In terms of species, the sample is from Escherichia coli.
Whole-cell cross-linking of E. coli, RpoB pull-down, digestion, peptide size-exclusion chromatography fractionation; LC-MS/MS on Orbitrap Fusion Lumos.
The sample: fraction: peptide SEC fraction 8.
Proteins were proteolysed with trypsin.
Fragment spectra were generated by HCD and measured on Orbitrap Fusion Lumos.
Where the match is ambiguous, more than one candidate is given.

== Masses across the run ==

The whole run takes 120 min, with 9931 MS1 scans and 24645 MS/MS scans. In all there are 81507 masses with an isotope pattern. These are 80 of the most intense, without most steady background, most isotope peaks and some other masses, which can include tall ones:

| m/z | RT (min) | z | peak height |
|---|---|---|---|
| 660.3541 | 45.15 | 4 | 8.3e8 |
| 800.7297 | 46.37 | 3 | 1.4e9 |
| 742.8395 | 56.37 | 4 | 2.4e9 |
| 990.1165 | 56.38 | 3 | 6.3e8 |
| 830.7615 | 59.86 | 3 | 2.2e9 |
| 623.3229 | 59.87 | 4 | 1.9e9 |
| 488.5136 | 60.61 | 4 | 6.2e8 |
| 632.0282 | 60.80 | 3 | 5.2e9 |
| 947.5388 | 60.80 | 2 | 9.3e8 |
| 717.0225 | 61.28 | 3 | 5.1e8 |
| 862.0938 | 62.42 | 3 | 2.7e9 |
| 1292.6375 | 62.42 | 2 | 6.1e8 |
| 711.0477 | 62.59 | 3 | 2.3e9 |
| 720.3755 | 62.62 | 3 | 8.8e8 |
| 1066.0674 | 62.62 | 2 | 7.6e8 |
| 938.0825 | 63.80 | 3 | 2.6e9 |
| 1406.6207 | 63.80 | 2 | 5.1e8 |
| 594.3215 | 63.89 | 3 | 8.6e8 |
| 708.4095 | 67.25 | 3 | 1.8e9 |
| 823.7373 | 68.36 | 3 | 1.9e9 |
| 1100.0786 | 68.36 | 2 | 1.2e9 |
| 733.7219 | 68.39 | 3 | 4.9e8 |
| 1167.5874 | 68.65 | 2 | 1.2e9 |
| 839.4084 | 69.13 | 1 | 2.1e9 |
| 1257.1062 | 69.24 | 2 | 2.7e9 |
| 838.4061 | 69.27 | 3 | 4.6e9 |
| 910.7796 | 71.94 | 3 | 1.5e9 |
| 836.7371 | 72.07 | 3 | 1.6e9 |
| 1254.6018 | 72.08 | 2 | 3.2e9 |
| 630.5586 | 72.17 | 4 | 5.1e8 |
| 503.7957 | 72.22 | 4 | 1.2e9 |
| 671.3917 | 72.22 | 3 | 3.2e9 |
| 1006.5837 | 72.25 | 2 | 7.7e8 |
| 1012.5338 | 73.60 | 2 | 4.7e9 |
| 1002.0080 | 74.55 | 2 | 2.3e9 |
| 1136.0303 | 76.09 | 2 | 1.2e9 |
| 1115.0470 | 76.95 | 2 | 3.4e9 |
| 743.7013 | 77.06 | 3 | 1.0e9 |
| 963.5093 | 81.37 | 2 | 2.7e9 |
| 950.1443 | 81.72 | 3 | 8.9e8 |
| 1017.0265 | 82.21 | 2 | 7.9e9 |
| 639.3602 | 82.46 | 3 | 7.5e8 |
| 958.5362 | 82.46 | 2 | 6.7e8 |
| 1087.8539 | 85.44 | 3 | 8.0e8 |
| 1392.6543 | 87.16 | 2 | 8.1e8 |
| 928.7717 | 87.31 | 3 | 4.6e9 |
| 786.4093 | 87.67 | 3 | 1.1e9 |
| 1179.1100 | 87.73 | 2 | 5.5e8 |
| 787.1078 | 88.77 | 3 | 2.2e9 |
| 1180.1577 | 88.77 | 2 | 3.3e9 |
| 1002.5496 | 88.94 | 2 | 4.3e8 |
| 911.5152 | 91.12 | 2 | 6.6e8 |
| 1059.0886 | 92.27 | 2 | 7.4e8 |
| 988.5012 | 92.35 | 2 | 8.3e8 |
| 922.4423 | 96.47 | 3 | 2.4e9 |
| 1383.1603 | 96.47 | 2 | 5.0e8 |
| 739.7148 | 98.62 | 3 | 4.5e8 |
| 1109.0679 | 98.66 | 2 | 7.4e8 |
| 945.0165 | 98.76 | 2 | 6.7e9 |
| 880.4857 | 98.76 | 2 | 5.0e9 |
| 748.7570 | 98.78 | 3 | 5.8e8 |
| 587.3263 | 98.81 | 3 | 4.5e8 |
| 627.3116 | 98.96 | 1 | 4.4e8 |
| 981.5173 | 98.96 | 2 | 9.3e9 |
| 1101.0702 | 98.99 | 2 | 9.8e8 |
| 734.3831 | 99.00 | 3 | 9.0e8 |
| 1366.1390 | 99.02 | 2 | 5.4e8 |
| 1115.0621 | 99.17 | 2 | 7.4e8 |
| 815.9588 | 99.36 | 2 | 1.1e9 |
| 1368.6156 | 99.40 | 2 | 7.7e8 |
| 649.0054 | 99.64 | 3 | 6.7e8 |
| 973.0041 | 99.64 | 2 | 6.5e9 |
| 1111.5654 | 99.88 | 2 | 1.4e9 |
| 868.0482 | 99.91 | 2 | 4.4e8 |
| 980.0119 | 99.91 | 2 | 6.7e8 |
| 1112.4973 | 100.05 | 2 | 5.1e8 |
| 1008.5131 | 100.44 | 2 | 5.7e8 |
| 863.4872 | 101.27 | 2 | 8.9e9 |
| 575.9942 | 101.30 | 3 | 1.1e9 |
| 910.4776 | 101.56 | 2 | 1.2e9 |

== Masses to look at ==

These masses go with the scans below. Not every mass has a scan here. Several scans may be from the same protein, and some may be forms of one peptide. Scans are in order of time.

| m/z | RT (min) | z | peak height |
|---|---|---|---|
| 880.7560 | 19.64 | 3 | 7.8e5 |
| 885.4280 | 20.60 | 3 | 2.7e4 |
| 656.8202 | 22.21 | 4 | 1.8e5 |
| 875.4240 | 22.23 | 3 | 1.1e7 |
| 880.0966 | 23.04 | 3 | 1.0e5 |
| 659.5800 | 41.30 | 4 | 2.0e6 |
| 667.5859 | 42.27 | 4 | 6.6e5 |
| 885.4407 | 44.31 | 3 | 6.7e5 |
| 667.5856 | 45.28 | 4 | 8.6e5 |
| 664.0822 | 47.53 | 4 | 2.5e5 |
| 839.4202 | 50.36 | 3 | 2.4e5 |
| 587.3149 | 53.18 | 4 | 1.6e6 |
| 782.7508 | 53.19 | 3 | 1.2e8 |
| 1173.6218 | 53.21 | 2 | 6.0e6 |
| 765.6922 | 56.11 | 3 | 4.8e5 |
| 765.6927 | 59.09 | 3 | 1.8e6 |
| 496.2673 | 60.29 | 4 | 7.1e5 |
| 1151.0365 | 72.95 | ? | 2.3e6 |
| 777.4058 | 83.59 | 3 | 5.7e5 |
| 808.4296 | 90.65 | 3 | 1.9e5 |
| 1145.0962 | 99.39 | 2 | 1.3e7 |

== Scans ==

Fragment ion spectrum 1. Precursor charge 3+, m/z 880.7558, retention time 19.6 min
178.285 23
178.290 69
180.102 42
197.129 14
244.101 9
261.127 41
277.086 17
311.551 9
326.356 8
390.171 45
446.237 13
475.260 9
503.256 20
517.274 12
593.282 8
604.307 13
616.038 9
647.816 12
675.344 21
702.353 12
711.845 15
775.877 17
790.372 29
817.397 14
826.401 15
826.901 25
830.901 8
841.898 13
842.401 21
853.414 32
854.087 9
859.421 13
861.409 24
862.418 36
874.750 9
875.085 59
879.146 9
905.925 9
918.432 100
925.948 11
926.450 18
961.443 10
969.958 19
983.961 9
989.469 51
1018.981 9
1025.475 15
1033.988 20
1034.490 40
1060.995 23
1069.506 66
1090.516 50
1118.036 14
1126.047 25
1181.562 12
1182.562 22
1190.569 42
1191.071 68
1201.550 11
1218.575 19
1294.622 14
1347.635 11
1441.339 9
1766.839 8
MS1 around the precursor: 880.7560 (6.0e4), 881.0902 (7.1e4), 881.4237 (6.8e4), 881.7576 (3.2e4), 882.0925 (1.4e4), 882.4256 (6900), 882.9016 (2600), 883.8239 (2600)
Assigned peaks:
* 446.237 = y4+
* 517.274 = y5+ +A
* 604.307 = y6+ +S
* 675.344 = y7+ +A
* 790.372 = y8+ +D
* 861.409 = y9+ +A
* 918.432 = y10+ +G
* 989.469 = y11+ +A
* 1090.516 = y12+ +T
* 1218.575 = y13+ +Q
* 841.898 = y17++
* 905.925 = y18++ +Q
* 969.958 = y19++ +Q
* 1033.988 = y20++ +Q
* 1069.506 = y21++ +A
* 1126.047 = y22++ +I
* 1190.569 = y23++ +E
* 261.127 = b2+ +LM[+15.9949]
* 390.171 = b3+ +E
* 503.256 = b4+ +I
* 702.353 = b6+ +AQ
* 1294.622 = b11+
* 647.816 = b11++
* 711.845 = b12++ +Q
* 775.877 = b13++ +Q
* 826.401 = b14++ +T
* 925.948 = b17++ +AGA
* 1018.981 = b19++ +DA
* 1201.550 = y13-NH3+
* 961.443 = y19-NH3++
* 1025.475 = y20-NH3++
* 1060.995 = y21-NH3++
* 1181.562 = y23-H2O++
* 197.129 = b2-CH4SO+
* 817.397 = b14-H2O++
* 475.260 = a4+
* 859.421 = prec-CH4SO+++
* 874.750 = prec-H2O+++
* 875.085 = prec-NH3+++
* 277.086 = internal M[+15.9949]E
* 826.901 = b14++ M+1
* 842.401 = y17++ M+1
* 926.450 = b17++ M+1
* 1034.490 = y20++ M+1
* 1191.071 = y23++ M+1
Possible identities: {"LM[+15.9949]EIAQQQHAQQQTAGADASANNAK": 0.99}
Source protein: Chaperone protein DnaK (dnaK, P0A6Z0)

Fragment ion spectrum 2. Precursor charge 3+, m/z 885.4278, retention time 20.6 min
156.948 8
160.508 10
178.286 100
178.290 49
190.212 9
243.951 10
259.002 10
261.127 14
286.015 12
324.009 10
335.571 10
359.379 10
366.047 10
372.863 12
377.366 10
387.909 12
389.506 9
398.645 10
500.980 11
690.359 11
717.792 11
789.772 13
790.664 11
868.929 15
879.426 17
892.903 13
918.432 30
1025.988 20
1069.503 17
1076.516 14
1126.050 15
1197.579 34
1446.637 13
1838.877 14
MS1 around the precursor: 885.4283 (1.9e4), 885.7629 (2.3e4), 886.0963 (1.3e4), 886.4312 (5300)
Assigned peaks:
* 918.432 = y10+
* 1126.050 = y22++
* 1197.579 = y23++ +E[+14.0157]
* 261.127 = b2+ +LM[+15.9949]
* 868.929 = b15++
* 1025.988 = b19++
* 1069.503 = b20++ +S
* 879.426 = prec-H2O+++
Possible identities: {"LM[+15.9949]E[+14.0157]IAQQQHAQQQTAGADASANNAK": 0.40}
Source protein: Chaperone protein DnaK (dnaK, P0A6Z0), if the peptide is right

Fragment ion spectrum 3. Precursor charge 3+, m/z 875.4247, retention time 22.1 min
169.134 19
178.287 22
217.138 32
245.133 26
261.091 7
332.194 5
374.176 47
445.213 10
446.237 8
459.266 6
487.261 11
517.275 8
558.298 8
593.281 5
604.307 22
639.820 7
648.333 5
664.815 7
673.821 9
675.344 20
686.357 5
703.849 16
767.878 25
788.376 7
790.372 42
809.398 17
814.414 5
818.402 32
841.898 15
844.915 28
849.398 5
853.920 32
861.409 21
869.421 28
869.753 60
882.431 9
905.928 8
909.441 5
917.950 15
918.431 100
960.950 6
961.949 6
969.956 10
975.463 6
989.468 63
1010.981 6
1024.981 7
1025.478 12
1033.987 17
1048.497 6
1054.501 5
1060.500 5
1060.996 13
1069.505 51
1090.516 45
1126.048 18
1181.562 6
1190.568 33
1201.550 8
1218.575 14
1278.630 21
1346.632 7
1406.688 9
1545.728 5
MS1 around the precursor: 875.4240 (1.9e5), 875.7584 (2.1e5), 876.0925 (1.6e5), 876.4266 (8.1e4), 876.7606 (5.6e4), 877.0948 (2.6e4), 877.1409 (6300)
Against scan 1, the neutral mass is about 15.99 Da lighter. Recurring here: scan 1's y13+, y17++, y18++, y19++, y20++, y21++, y22++ and y23++. Moved by the same mass: scan 1's b2+ to 245.133, b3+ to 374.176, b4+ to 487.261, b6+ to 686.357, b11+ to 1278.630.
Assigned peaks:
* 332.194 = y3+ +NAK
* 446.237 = y4+ +N
* 517.275 = y5+ +A
* 604.307 = y6+ +S
* 675.344 = y7+ +A
* 790.372 = y8+ +D
* 861.409 = y9+ +A
* 918.431 = y10+ +G
* 989.468 = y11+ +A
* 1090.516 = y12+ +T
* 1218.575 = y13+ +Q
* 1346.632 = y14+ +Q
* 673.821 = y14++
* 1545.728 = y16+ +AQ
* 841.898 = y17++ +H
* 905.928 = y18++ +Q
* 969.956 = y19++ +Q
* 1033.987 = y20++ +Q
* 1069.505 = y21++ +A
* 1126.048 = y22++ +I
* 1190.568 = y23++ +E
* 245.133 = b2+ +LM
* 374.176 = b3+ +E
* 487.261 = b4+ +I
* 558.298 = b5+ +A
* 686.357 = b6+ +Q
* 814.414 = b7+ +Q
* 1278.630 = b11+
* 639.820 = b11++
* 1406.688 = b12+ +Q
* 703.849 = b12++
* 767.878 = b13++ +Q
* 818.402 = b14++ +T
* 853.920 = b15++ +A
* 882.431 = b16++ +G
* 917.950 = b17++ +A
* 975.463 = b18++ +D
* 1010.981 = b19++ +A
* 1054.501 = b20++ +S
* 1201.550 = y13-NH3+
* 664.815 = y14-H2O++
* 960.950 = y19-H2O++
* 1024.981 = y20-H2O++
* 1025.478 = y20-NH3++
* 1060.500 = y21-H2O++
* 1060.996 = y21-NH3++
* 1181.562 = y23-H2O++
* 809.398 = b14-H2O++
* 844.915 = b15-H2O++
* 909.441 = b17-NH3++
* 217.138 = a2+
* 459.266 = a4+
* 869.421 = prec-H2O+++
* 869.753 = prec-NH3+++
* 261.091 = internal ME
* 445.213 = internal MEIA
Possible identities: {"LMEIAQQQHAQQQTAGADASANNAK": 0.99}
Source protein: Chaperone protein DnaK (dnaK, P0A6Z0)

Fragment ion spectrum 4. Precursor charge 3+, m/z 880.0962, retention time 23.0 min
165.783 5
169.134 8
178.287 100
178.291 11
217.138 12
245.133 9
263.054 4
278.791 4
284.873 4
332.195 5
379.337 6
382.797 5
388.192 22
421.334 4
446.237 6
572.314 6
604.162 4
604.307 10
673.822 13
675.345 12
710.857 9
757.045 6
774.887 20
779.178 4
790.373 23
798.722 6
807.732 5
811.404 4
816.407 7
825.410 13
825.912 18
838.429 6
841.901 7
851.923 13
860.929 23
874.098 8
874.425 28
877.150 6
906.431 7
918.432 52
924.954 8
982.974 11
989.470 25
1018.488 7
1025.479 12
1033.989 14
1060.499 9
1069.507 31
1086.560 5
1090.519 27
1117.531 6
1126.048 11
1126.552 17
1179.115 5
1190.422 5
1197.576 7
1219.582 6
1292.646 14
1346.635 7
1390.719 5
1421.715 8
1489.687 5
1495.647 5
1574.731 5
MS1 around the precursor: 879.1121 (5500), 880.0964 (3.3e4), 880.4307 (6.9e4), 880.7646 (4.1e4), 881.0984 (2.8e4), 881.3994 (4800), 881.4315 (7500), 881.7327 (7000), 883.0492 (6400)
Against scan 3, the neutral mass is about 14.01 Da heavier. The peaks in common include scan 3's y11+, y12+, y14+, y14++, y17++, y20++, y21++ and y22++. Moved by the same mass, divided by the ion's charge: scan 3's b3+ to 388.192, b5+ to 572.314, b11+ to 1292.646, b12++ to 710.857, b13++ to 774.887.
Assigned peaks:
* 332.195 = y3+ +NAK
* 446.237 = y4+ +N
* 604.307 = y6+ +SA
* 675.345 = y7+ +A
* 790.373 = y8+ +D
* 918.432 = y10+ +GA
* 989.470 = y11+ +A
* 1090.519 = y12+ +T
* 1346.635 = y14+ +QQ
* 673.822 = y14++
* 841.901 = y17++ +HAQ
* 1033.989 = y20++ +QQQ
* 1069.507 = y21++ +A
* 1126.048 = y22++ +I
* 1197.576 = y23++ +E[+14.0157]
* 798.722 = y23+++
* 245.133 = b2+ +LM
* 388.192 = b3+ +E[+14.0157]
* 572.314 = b5+ +IA
* 1292.646 = b11+
* 710.857 = b12++ +Q
* 774.887 = b13++ +Q
* 825.410 = b14++ +T
* 860.929 = b15++ +A
* 924.954 = b17++ +GA
* 1025.479 = y20-NH3++
* 1060.499 = y21-H2O++
* 1117.531 = y22-NH3++
* 811.404 = b7-NH3+
* 816.407 = b14-H2O++
* 851.923 = b15-H2O++
* 217.138 = a2+
* 874.098 = prec-H2O+++
* 874.425 = prec-NH3+++
* 825.912 = b14++ M+1
* 1126.552 = y22++ M+1
Possible identities: {"LME[+14.0157]IAQQQHAQQQTAGADASANNAK": 0.90}
Source protein: Chaperone protein DnaK (dnaK, P0A6Z0)

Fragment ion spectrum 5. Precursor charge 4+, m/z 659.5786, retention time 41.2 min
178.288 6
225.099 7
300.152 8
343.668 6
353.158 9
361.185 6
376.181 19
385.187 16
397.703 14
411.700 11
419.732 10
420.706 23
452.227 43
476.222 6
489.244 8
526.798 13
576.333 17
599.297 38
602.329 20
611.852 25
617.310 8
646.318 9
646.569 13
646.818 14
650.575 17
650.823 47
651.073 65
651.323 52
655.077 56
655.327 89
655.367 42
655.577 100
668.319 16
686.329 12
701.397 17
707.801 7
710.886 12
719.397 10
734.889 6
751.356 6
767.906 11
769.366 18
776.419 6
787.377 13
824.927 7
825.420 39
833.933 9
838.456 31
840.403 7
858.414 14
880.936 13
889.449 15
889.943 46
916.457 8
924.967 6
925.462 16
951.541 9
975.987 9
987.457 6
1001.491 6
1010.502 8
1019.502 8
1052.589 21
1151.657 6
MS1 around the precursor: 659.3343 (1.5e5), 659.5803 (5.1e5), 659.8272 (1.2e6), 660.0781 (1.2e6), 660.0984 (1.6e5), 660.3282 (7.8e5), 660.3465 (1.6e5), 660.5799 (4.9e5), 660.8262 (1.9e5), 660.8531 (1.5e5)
Assigned peaks:
* 361.185 = y3+ +GER
* 489.244 = y4+ +Q
* 602.329 = y5+ +L
* 701.397 = y6+ +V
* 838.456 = y7+ +H
* 419.732 = y7++
* 951.541 = y8+ +I
* 1052.589 = y9+ +T
* 526.798 = y9++
* 1151.657 = y10+ +V
* 576.333 = y10++
* 611.852 = y11++ +A
* 655.367 = y12++ +S
* 719.397 = y13++ +Q
* 776.419 = y14++ +N
* 824.927 = y15++ +D[-18.0106]
* 889.449 = y16++ +E
* 924.967 = y17++ +A
* 225.099 = b2+ +HS
* 353.158 = b3+ +Q
* 452.227 = b4+ +V
* 599.297 = b5+ +F
* 300.152 = b5++
* 686.329 = b6+ +S
* 343.668 = b6++
* 787.377 = b7+ +T
* 858.414 = b8+ +A
* 987.457 = b9+ +E
* 710.886 = y13-NH3++
* 767.906 = y14-NH3++
* 880.936 = y16-NH3++
* 916.457 = y17-NH3++
* 1010.502 = y19-NH3++
* 668.319 = b6-H2O+
* 769.366 = b7-H2O+
* 385.187 = b7-H2O++
* 840.403 = b8-H2O+
* 420.706 = b8-H2O++
* 655.077 = prec-H2O++++
* 655.327 = prec-NH3++++
* 655.577 = prec-NH3++++ M+1
Possible identities: {"HSQVFSTAED[-18.0106]NQSAVTIHVLQGER": 0.80, "HSQVFSTAE[-18.0106]DNQSAVTIHVLQGER": 0.10}
The peaks do not settle the modification site.
Source protein: Chaperone protein DnaK (dnaK, P0A6Z0)

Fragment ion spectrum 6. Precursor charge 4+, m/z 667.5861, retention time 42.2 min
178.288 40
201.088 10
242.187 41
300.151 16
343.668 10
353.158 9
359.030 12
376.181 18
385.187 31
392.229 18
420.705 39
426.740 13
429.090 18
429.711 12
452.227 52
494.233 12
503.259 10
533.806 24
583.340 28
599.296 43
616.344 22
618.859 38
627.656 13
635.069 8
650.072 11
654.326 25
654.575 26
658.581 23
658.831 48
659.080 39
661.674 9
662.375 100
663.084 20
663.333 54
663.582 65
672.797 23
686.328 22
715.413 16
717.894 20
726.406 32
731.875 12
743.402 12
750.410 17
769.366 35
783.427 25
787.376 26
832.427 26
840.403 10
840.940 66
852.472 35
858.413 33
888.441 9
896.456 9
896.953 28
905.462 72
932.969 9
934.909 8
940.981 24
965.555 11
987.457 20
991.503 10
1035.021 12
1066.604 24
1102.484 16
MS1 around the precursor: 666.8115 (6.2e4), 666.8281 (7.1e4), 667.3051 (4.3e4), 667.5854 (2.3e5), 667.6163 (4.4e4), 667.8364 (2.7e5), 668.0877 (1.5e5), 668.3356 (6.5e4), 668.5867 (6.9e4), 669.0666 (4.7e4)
Assigned peaks:
* 503.259 = y4+
* 616.344 = y5+ +L
* 715.413 = y6+ +V
* 852.472 = y7+ +H
* 426.740 = y7++
* 965.555 = y8+ +I
* 1066.604 = y9+ +T
* 533.806 = y9++
* 583.340 = y10++ +V
* 618.859 = y11++ +A
* 662.375 = y12++ +S
* 726.406 = y13++ +Q
* 783.427 = y14++ +N
* 840.940 = y15++ +D
* 905.462 = y16++ +E
* 940.981 = y17++ +A
* 627.656 = y17+++
* 991.503 = y18++ +T
* 1035.021 = y19++ +S
* 353.158 = b3+ +HSQ
* 452.227 = b4+ +V
* 599.296 = b5+ +F
* 300.151 = b5++
* 686.328 = b6+ +S
* 343.668 = b6++
* 787.376 = b7+ +T
* 858.413 = b8+ +A
* 429.711 = b8++
* 987.457 = b9+ +E
* 494.233 = b9++
* 1102.484 = b10+ +D
* 672.797 = b12++ +NQ
* 717.894 = y13-NH3++
* 832.427 = y15-NH3++
* 896.456 = y16-H2O++
* 896.953 = y16-NH3++
* 769.366 = b7-H2O+
* 385.187 = b7-H2O++
* 840.403 = b8-H2O+
* 420.705 = b8-H2O++
* 663.084 = prec-H2O++++
* 663.333 = prec-NH3++++
* 201.088 = internal AE
* 663.582 = prec-NH3++++ M+1
Possible identities: {"HSQVFSTAEDNQSAVTIHVLQGE[+14.0157]R": 0.80}
Source protein: Chaperone protein DnaK (dnaK, P0A6Z0), if the peptide is right

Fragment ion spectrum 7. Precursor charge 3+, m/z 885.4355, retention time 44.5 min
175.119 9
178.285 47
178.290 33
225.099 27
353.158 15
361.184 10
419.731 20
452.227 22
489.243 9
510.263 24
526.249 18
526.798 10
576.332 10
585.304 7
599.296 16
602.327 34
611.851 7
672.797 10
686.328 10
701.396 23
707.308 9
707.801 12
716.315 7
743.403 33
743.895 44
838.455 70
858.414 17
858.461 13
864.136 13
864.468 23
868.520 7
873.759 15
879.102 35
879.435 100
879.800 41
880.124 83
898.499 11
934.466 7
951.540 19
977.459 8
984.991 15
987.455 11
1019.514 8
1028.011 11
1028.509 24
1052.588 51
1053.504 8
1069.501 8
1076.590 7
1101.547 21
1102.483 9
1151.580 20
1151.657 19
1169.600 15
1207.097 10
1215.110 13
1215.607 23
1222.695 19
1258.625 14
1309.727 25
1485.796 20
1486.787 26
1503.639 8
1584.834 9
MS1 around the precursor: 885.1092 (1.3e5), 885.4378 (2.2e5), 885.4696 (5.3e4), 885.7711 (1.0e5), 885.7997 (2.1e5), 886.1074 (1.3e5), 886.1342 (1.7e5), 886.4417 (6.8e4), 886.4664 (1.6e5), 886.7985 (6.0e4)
Assigned peaks:
* 175.119 = y1+ +R
* 361.184 = y3+ +GE
* 489.243 = y4+ +Q
* 602.327 = y5+ +L
* 701.396 = y6+ +V
* 838.455 = y7+ +H
* 419.731 = y7++
* 951.540 = y8+ +I
* 1052.588 = y9+ +T
* 526.798 = y9++
* 1151.657 = y10+ +V
* 576.332 = y10++
* 1222.695 = y11+ +A
* 611.851 = y11++
* 1309.727 = y12+ +S
* 934.466 = y17++
* 984.991 = y18++ +T
* 1028.509 = y19++ +S
* 1151.580 = y21++ +VF
* 1215.607 = y22++ +Q
* 225.099 = b2+ +HS
* 353.158 = b3+ +Q
* 452.227 = b4+ +V
* 599.296 = b5+ +F
* 686.328 = b6+ +S
* 858.414 = b8+ +TA
* 987.455 = b9+ +E
* 1102.483 = b10+ +D
* 1503.639 = b14+
* 977.459 = b18++
* 585.304 = y5-NH3+
* 1207.097 = y22-NH3++
* 707.801 = b13-H2O++
* 879.435 = prec-H2O+++
Possible identities: {"HSQVFSTAEDN[+0.9840]QSAVTIHVLQGER": 0.70, "HSQVFSTAEDNQ[+0.9840]SAVTIHVLQGER": 0.20, "HSQVFSTAEDNQSAVTIHVLQGER with an M+1 precursor": 0.10}
Source protein: Chaperone protein DnaK (dnaK, P0A6Z0)

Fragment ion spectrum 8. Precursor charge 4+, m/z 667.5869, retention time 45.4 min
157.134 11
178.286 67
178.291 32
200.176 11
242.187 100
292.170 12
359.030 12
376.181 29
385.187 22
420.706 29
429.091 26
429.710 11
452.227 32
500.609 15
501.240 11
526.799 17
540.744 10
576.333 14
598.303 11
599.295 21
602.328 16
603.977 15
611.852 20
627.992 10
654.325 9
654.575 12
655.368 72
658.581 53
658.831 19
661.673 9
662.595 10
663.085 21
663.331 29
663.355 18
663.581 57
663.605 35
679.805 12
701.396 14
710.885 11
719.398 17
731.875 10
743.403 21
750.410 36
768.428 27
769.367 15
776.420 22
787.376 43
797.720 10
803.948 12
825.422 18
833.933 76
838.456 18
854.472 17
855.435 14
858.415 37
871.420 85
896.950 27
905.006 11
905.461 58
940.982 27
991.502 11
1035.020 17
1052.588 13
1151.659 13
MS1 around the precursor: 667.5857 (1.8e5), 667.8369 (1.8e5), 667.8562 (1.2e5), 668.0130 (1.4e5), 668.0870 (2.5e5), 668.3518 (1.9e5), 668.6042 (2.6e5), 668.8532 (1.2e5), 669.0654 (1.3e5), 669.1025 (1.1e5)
Assigned peaks:
* 602.328 = y5+
* 701.396 = y6+ +V
* 838.456 = y7+ +H
* 1052.588 = y9+ +TI
* 526.799 = y9++
* 1151.659 = y10+ +V
* 576.333 = y10++
* 611.852 = y11++ +A
* 655.368 = y12++ +S
* 719.398 = y13++ +Q
* 776.420 = y14++ +N
* 833.933 = y15++ +D
* 905.461 = y16++ +E[+14.0157]
* 603.977 = y16+++
* 940.982 = y17++ +A
* 991.502 = y18++ +T
* 1035.020 = y19++ +S
* 452.227 = b4+
* 599.295 = b5+ +F
* 787.376 = b7+ +ST
* 858.415 = b8+ +A
* 429.710 = b8++
* 501.240 = b9++ +E[+14.0157]
* 679.805 = b12++ +DNQ
* 710.885 = y13-NH3++
* 825.422 = y15-NH3++
* 896.950 = y16-NH3++
* 769.367 = b7-H2O+
* 385.187 = b7-H2O++
* 420.706 = b8-H2O++
* 663.085 = prec-H2O++++
* 663.331 = prec-NH3++++
* 663.581 = prec-NH3++++ M+1
Possible identities: {"HSQVFSTAE[+14.0157]DNQSAVTIHVLQGER": 0.90}
Source protein: Chaperone protein DnaK (dnaK, P0A6Z0)

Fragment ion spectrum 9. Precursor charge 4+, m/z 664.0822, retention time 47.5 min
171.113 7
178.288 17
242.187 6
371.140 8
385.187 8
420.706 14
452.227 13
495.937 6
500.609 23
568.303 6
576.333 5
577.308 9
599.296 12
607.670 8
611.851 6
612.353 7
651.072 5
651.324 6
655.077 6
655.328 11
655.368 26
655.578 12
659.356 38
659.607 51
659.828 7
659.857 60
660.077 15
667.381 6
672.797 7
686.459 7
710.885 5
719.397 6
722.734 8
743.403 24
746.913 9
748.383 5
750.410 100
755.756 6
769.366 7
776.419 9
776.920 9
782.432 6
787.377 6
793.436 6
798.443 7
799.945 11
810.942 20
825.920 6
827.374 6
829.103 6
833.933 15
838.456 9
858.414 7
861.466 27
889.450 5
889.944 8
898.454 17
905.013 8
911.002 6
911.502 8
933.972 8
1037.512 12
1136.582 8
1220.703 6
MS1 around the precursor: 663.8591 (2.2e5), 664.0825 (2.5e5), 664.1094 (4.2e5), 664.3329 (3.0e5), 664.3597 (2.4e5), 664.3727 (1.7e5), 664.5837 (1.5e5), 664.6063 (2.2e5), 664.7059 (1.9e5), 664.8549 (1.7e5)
Compared with scan 8, the neutral mass is about 14.02 Da lighter. The peaks in common include scan 8's b8+, y7+, y10++, y11++, y12++, y13++, y14++ and y15++. Moved by the same mass, divided by the ion's charge: that scan's b12++ to 672.797, y16++ to 898.454, y17++ to 933.972.
Assigned peaks:
* 838.456 = y7+
* 576.333 = y10++ +VTI
* 611.851 = y11++ +A
* 655.368 = y12++ +S
* 719.397 = y13++ +Q
* 776.419 = y14++ +N
* 833.933 = y15++ +D
* 898.454 = y16++ +E
* 933.972 = y17++ +A
* 452.227 = b4+
* 599.296 = b5+ +F
* 787.377 = b7+ +ST
* 858.414 = b8+ +A
* 672.797 = b12++
* 710.885 = y13-NH3++
* 889.450 = y16-H2O++
* 889.944 = y16-NH3++
* 769.366 = b7-H2O+
* 385.187 = b7-H2O++
* 420.706 = b8-H2O++
* 659.828 = prec-NH3++++
* 612.353 = y11++ M+1
* 660.077 = prec-NH3++++ M+1
* 776.920 = y14++ M+1
Possible identities: {"HSQVFSTAEDNQSAVTIHVLQGER": 0.90}
Source protein: Chaperone protein DnaK (dnaK, P0A6Z0)

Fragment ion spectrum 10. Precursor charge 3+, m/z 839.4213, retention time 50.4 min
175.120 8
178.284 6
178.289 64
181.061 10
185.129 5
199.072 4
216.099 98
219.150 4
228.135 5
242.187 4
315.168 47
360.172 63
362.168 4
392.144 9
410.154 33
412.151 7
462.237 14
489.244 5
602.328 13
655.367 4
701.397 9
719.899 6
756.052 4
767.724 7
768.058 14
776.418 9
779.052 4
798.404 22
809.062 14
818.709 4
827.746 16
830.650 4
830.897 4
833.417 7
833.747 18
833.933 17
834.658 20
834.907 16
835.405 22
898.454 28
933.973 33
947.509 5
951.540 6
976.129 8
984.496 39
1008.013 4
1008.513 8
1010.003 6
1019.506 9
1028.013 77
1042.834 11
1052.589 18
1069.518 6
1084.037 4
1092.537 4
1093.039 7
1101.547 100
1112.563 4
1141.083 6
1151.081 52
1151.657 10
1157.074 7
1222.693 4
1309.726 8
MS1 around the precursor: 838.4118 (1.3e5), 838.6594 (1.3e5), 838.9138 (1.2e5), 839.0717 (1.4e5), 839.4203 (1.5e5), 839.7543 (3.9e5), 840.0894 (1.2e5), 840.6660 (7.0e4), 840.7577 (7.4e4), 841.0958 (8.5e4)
Compared with scan 9, this peptide measures about 137.06 Da lighter. Shared peaks include scan 9's y12++, y14++, y15++, y16++ and y17++. Moved by the same mass: that scan's b4+ to 315.168 (b3+ here), b5+ to 462.237 (b4+ here), y7+ to 701.397 (y6+ here).
Assigned peaks:
* 175.120 = y1+ +R
* 489.244 = y4+ +QGE
* 602.328 = y5+ +L
* 701.397 = y6+ +V
* 951.540 = y8+ +IH
* 1052.589 = y9+ +T
* 1151.657 = y10+ +V
* 1222.693 = y11+ +A
* 1309.726 = y12+ +S
* 655.367 = y12++
* 776.418 = y14++ +NQ
* 833.933 = y15++ +D
* 898.454 = y16++ +E
* 933.973 = y17++ +A
* 984.496 = y18++ +T
* 1028.013 = y19++ +S
* 1101.547 = y20++ +F
* 1151.081 = y21++ +V
* 767.724 = y21+++
* 216.099 = b2+ +SQ
* 315.168 = b3+ +V
* 462.237 = b4+ +F
* 1019.506 = y19-NH3++
* 1092.537 = y20-H2O++
* 1093.039 = y20-NH3++
* 199.072 = b2-NH3+
* 833.417 = prec-H2O+++
* 833.747 = prec-NH3+++
* 228.135 = internal QV
* 768.058 = y21+++ M+1
Possible identities: {"SQVFSTAEDNQSAVTIHVLQGER": 0.99}
Source protein: Chaperone protein DnaK (dnaK, P0A6Z0)

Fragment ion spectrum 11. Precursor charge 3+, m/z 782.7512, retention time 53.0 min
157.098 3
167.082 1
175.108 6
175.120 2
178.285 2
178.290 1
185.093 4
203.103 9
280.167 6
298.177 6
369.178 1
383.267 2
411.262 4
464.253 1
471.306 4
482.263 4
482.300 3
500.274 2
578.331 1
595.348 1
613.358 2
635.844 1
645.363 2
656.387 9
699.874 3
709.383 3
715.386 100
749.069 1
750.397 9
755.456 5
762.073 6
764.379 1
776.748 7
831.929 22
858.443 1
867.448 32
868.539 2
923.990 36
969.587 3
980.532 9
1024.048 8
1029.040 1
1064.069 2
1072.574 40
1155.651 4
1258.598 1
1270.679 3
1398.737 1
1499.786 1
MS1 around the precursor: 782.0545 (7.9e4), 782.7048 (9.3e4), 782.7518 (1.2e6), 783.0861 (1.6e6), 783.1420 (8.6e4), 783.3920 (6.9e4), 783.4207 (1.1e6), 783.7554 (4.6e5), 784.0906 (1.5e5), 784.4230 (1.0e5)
Assigned peaks:
* 175.120 = y1+ +R
* 471.306 = y4+ +PAK
* 656.387 = y6+ +GQ
* 755.456 = y7+ +V
* 868.539 = y8+ +L
* 969.587 = y9+ +T
* 1155.651 = y11+ +GE
* 578.331 = y11++
* 1270.679 = y12+ +D
* 635.844 = y12++
* 1398.737 = y13+ +Q
* 699.874 = y13++
* 1499.786 = y14+ +T
* 750.397 = y14++
* 831.929 = y15++ +Y
* 867.448 = y16++ +A
* 923.990 = y17++ +I
* 980.532 = y18++ +I
* 1024.048 = y19++ +S
* 1072.574 = y20++ +P
* 715.386 = y20+++
* 749.069 = y21+++ +T
* 203.103 = b2+ +TT
* 500.274 = b5+ +PSI
* 613.358 = b6+ +I
* 858.443 = y16-H2O++
* 1064.069 = y20-NH3++
* 185.093 = b2-H2O+
* 369.178 = b4-H2O+
* 482.263 = b5-H2O+
* 595.348 = b6-H2O+
* 175.108 = a2+
* 776.748 = prec-H2O+++
* 157.098 = internal VG
* 280.167 = internal PSI-H2O
* 298.177 = internal PSI
* 411.262 = internal PSII
* 482.300 = internal PSIIA
* 645.363 = internal PSIIAY
Possible identities: {"TTPSIIAYTQDGETLVGQPAKR": 0.99}
Source protein: Chaperone protein DnaK (dnaK, P0A6Z0)

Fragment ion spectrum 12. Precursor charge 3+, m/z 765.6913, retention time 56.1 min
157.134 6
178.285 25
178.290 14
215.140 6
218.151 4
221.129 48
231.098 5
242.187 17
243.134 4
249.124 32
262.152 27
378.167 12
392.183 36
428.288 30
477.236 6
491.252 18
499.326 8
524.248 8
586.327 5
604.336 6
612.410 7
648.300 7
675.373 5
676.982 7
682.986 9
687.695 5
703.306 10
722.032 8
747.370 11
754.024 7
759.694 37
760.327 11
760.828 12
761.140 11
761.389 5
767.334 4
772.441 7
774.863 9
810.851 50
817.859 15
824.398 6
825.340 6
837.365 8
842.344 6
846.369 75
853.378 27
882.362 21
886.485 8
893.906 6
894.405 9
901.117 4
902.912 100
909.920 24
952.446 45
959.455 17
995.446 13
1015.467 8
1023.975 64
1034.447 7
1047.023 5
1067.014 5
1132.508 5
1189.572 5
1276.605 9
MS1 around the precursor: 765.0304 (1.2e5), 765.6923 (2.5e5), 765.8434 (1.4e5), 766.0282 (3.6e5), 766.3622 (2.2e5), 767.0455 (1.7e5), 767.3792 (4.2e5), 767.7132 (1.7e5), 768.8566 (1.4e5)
Assigned peaks:
* 262.152 = y2+ +SR
* 524.248 = y4+ +FD
* 825.340 = y7+ +GED
* 882.362 = y8+ +G
* 995.446 = y9+ +L
* 1132.508 = y10+ +H
* 703.306 = y13++ +GDT
* 760.327 = y14++ +N
* 810.851 = y15++ +T
* 846.369 = y16++ +A
* 902.912 = y17++ +L
* 952.446 = y18++ +V
* 1023.975 = y19++ +E[+14.0157]
* 682.986 = y19+++
* 249.124 = b2+ +TF
* 392.183 = b3+ +E[+14.0157]
* 491.252 = b4+ +V
* 604.336 = b5+ +L
* 675.373 = b6+ +A
* 837.365 = y16-H2O++
* 893.906 = y17-H2O++
* 894.405 = y17-NH3++
* 1015.467 = y19-NH3++
* 586.327 = b5-H2O+
* 221.129 = a2+
* 759.694 = prec-H2O+++
* 215.140 = internal E[+14.0157]V-CO
* 243.134 = internal E[+14.0157]V
* 760.828 = y14++ M+1
Possible identities: {"TFE[+14.0157]VLATNGDTHLGGEDFDSR": 0.90}
Source protein: Chaperone protein DnaK (dnaK, P0A6Z0)

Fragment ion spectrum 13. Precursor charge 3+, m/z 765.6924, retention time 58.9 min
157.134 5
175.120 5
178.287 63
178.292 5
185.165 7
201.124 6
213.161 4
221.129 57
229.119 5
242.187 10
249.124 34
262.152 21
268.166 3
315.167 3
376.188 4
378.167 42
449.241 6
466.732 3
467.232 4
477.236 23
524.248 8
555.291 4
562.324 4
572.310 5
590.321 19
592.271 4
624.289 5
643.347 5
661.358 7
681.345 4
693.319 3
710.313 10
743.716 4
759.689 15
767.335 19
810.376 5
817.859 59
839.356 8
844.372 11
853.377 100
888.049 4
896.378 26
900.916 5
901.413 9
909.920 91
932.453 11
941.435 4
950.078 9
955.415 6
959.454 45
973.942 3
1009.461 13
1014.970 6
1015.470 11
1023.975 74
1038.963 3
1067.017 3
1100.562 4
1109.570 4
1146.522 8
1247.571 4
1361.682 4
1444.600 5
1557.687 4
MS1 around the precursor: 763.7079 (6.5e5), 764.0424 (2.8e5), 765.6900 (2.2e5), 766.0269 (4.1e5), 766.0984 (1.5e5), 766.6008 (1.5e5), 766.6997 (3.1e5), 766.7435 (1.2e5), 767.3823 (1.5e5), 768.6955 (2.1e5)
Same precursor as scan 12, but 3 min later. A modification may sit on another residue here, which would move the fragments between the two sites. Recurring here: scan 12's b2+, y2+, y4+ and y19++.
Assigned peaks:
* 175.120 = y1+ +R
* 262.152 = y2+ +S
* 524.248 = y4+ +FD
* 839.356 = y7+ +GE[+14.0157]D
* 896.378 = y8+ +G
* 1009.461 = y9+ +L
* 1146.522 = y10+ +H
* 1247.571 = y11+ +T
* 624.289 = y11++
* 710.313 = y13++ +GD
* 767.335 = y14++ +N
* 817.859 = y15++ +T
* 853.377 = y16++ +A
* 909.920 = y17++ +L
* 959.454 = y18++ +V
* 1023.975 = y19++ +E
* 249.124 = b2+ +TF
* 378.167 = b3+ +E
* 477.236 = b4+ +V
* 590.321 = b5+ +L
* 661.358 = b6+ +A
* 844.372 = y16-H2O++
* 900.916 = y17-H2O++
* 901.413 = y17-NH3++
* 1014.970 = y19-H2O++
* 1015.470 = y19-NH3++
* 572.310 = b5-H2O+
* 643.347 = b6-H2O+
* 221.129 = a2+
* 449.241 = a4+
* 562.324 = a5+
* 759.689 = prec-H2O+++
* 185.165 = internal VL-CO
* 201.124 = internal EV-CO
* 213.161 = internal VL
* 229.119 = internal EV
* 376.188 = internal FEV
Possible identities: {"TFEVLATNGDTHLGGE[+14.0157]DFDSR": 0.60, "TFEVLATNGDTHLGGED[+14.0157]FDSR": 0.30}
The peaks do not settle the modification site.
Source protein: Chaperone protein DnaK (dnaK, P0A6Z0)

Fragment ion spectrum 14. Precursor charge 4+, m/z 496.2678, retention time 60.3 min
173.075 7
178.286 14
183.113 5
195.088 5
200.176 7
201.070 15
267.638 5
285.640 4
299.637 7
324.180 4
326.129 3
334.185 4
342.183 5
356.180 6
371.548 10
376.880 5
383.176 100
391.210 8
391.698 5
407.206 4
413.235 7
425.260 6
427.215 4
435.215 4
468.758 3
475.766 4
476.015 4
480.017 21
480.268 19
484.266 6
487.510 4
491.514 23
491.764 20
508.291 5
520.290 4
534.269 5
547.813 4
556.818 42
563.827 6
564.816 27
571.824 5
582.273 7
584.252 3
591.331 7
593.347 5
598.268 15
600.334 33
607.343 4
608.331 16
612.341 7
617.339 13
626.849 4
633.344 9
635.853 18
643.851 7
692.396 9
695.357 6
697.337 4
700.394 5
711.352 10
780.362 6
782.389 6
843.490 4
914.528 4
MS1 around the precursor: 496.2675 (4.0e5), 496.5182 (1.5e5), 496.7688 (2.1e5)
Assigned peaks:
* 593.347 = y4+
* 843.490 = y6+ +HI
* 914.528 = y7+ +A
* 508.291 = y8++ +T
* 326.129 = b3+ +MGH
* 695.357 = b13++
* 491.764 = prec-H2O++++
Possible identities: {"MGHIELASQTAHIWFLK": 0.40}

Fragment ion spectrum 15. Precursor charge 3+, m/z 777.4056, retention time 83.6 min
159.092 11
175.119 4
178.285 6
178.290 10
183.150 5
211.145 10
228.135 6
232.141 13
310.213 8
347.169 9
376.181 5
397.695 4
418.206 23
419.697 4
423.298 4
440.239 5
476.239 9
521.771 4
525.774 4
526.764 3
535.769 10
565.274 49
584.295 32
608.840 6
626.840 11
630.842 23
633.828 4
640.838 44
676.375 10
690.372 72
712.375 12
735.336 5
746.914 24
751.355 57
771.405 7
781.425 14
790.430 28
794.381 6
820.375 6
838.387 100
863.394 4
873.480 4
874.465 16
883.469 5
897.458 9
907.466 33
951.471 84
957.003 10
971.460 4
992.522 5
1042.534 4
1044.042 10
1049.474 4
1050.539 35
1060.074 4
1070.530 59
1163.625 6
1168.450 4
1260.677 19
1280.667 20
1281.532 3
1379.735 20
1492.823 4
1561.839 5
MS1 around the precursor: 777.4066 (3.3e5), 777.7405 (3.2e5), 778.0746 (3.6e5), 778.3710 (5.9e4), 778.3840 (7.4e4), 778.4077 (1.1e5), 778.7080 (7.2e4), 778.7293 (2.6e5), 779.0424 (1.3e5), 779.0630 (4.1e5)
Assigned peaks:
* 175.119 = y1+ +R
* 232.141 = y2+ +G
* 347.169 = y3+ +D
* 418.206 = y4+ +A
* 565.274 = y5+ +F
* 751.355 = y6+ +W
* 376.181 = y6++
* 838.387 = y7+ +S
* 419.697 = y7++
* 951.471 = y8+ +I
* 476.239 = y8++
* 1050.539 = y9+ +V
* 525.774 = y9++
* 1163.625 = y10+ +L
* 1260.677 = y11+ +P
* 630.842 = y11++
* 712.375 = y12++ +Y
* 228.135 = b2+ +VQ
* 794.381 = b7+
* 397.695 = b7++
* 907.466 = b8+ +I
* 1070.530 = b9+ +Y
* 535.769 = b9++
* 584.295 = b10++ +P
* 1280.667 = b11+ +L
* 640.838 = b11++
* 1379.735 = b12+ +V
* 690.372 = b12++
* 1492.823 = b13+ +I
* 746.914 = b13++
* 790.430 = b14++ +S
* 883.469 = b15++ +W
* 957.003 = b16++ +F
* 992.522 = b17++ +A
* 820.375 = y7-H2O+
* 526.764 = b9-H2O++
* 1561.839 = b14-H2O+
* 781.425 = b14-H2O++
* 874.465 = b15-H2O++
* 1042.534 = a9+
* 771.405 = prec-H2O+++
* 183.150 = internal PL-CO
* 211.145 = internal PL
* 310.213 = internal PLV
* 423.298 = internal PLVI
* 159.092 = immonium W
Possible identities: {"VQTQEHAIYPLVISWFADGR": 0.99}
Source protein: Phosphoribosylglycinamide formyltransferase (purN, P08179)

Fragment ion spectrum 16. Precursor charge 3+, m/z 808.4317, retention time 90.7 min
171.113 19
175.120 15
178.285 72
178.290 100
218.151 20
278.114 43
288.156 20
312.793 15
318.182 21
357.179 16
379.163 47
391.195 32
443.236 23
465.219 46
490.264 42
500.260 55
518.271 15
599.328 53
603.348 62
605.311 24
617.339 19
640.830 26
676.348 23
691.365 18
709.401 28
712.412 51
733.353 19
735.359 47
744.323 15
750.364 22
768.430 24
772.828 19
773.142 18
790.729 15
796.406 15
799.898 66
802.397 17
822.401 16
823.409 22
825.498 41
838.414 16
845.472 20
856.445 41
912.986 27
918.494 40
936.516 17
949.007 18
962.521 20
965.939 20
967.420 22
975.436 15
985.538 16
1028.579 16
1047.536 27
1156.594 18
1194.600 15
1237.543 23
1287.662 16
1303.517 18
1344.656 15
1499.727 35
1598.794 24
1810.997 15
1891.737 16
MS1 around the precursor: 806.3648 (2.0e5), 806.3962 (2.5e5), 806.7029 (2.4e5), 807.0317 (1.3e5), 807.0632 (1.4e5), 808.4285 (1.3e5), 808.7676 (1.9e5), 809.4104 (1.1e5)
Assigned peaks: -
Possible identities: unknown

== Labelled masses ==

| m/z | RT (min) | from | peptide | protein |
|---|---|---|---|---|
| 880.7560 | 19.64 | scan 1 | LM[+15.9949]EIAQQQHAQQQTAGADASANNAK | dnaK |
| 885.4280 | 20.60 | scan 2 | LM[+15.9949]E[+14.0157]IAQQQHAQQQTAGADASANNAK (only a guess) | dnaK, if the peptide is right |
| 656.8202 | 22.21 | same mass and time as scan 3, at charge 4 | LMEIAQQQHAQQQTAGADASANNAK | dnaK |
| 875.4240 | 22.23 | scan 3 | LMEIAQQQHAQQQTAGADASANNAK | dnaK |
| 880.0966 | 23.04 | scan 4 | LME[+14.0157]IAQQQHAQQQTAGADASANNAK | dnaK |
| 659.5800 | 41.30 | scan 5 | HSQVFSTAED[-18.0106]NQSAVTIHVLQGER (site uncertain) | dnaK |
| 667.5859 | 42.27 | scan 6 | HSQVFSTAEDNQSAVTIHVLQGE[+14.0157]R (uncertain) | dnaK, if the peptide is right |
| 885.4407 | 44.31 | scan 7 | HSQVFSTAEDN[+0.9840]QSAVTIHVLQGER (modification uncertain) | dnaK |
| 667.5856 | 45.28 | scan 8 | HSQVFSTAE[+14.0157]DNQSAVTIHVLQGER | dnaK |
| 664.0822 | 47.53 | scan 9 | HSQVFSTAEDNQSAVTIHVLQGER | dnaK |
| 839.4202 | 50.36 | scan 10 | SQVFSTAEDNQSAVTIHVLQGER | dnaK |
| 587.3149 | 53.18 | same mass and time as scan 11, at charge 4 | TTPSIIAYTQDGETLVGQPAKR | dnaK |
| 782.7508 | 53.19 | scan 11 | TTPSIIAYTQDGETLVGQPAKR | dnaK |
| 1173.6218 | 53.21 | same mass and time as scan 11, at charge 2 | TTPSIIAYTQDGETLVGQPAKR | dnaK |
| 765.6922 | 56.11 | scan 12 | TFE[+14.0157]VLATNGDTHLGGEDFDSR | dnaK |
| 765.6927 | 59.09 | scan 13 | TFEVLATNGDTHLGGE[+14.0157]DFDSR (site uncertain) | dnaK |
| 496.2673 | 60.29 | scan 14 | MGHIELASQTAHIWFLK (only a guess) | - |
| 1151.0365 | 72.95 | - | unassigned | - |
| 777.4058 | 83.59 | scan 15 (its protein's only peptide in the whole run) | VQTQEHAIYPLVISWFADGR | purN (rests on one peptide) |
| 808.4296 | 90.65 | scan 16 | unassigned | - |
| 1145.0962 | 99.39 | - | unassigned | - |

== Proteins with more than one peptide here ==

- Scans 1, 3, 4, 5, 7, 8, 9, 10, 11, 12 and 13: 5 peptides of Chaperone protein DnaK (dnaK, P0A6Z0). These scans cover residues 35-56, 215-235, 422-445 and 598-622 of its 638 residues. Scans 2 and 6 may belong here too.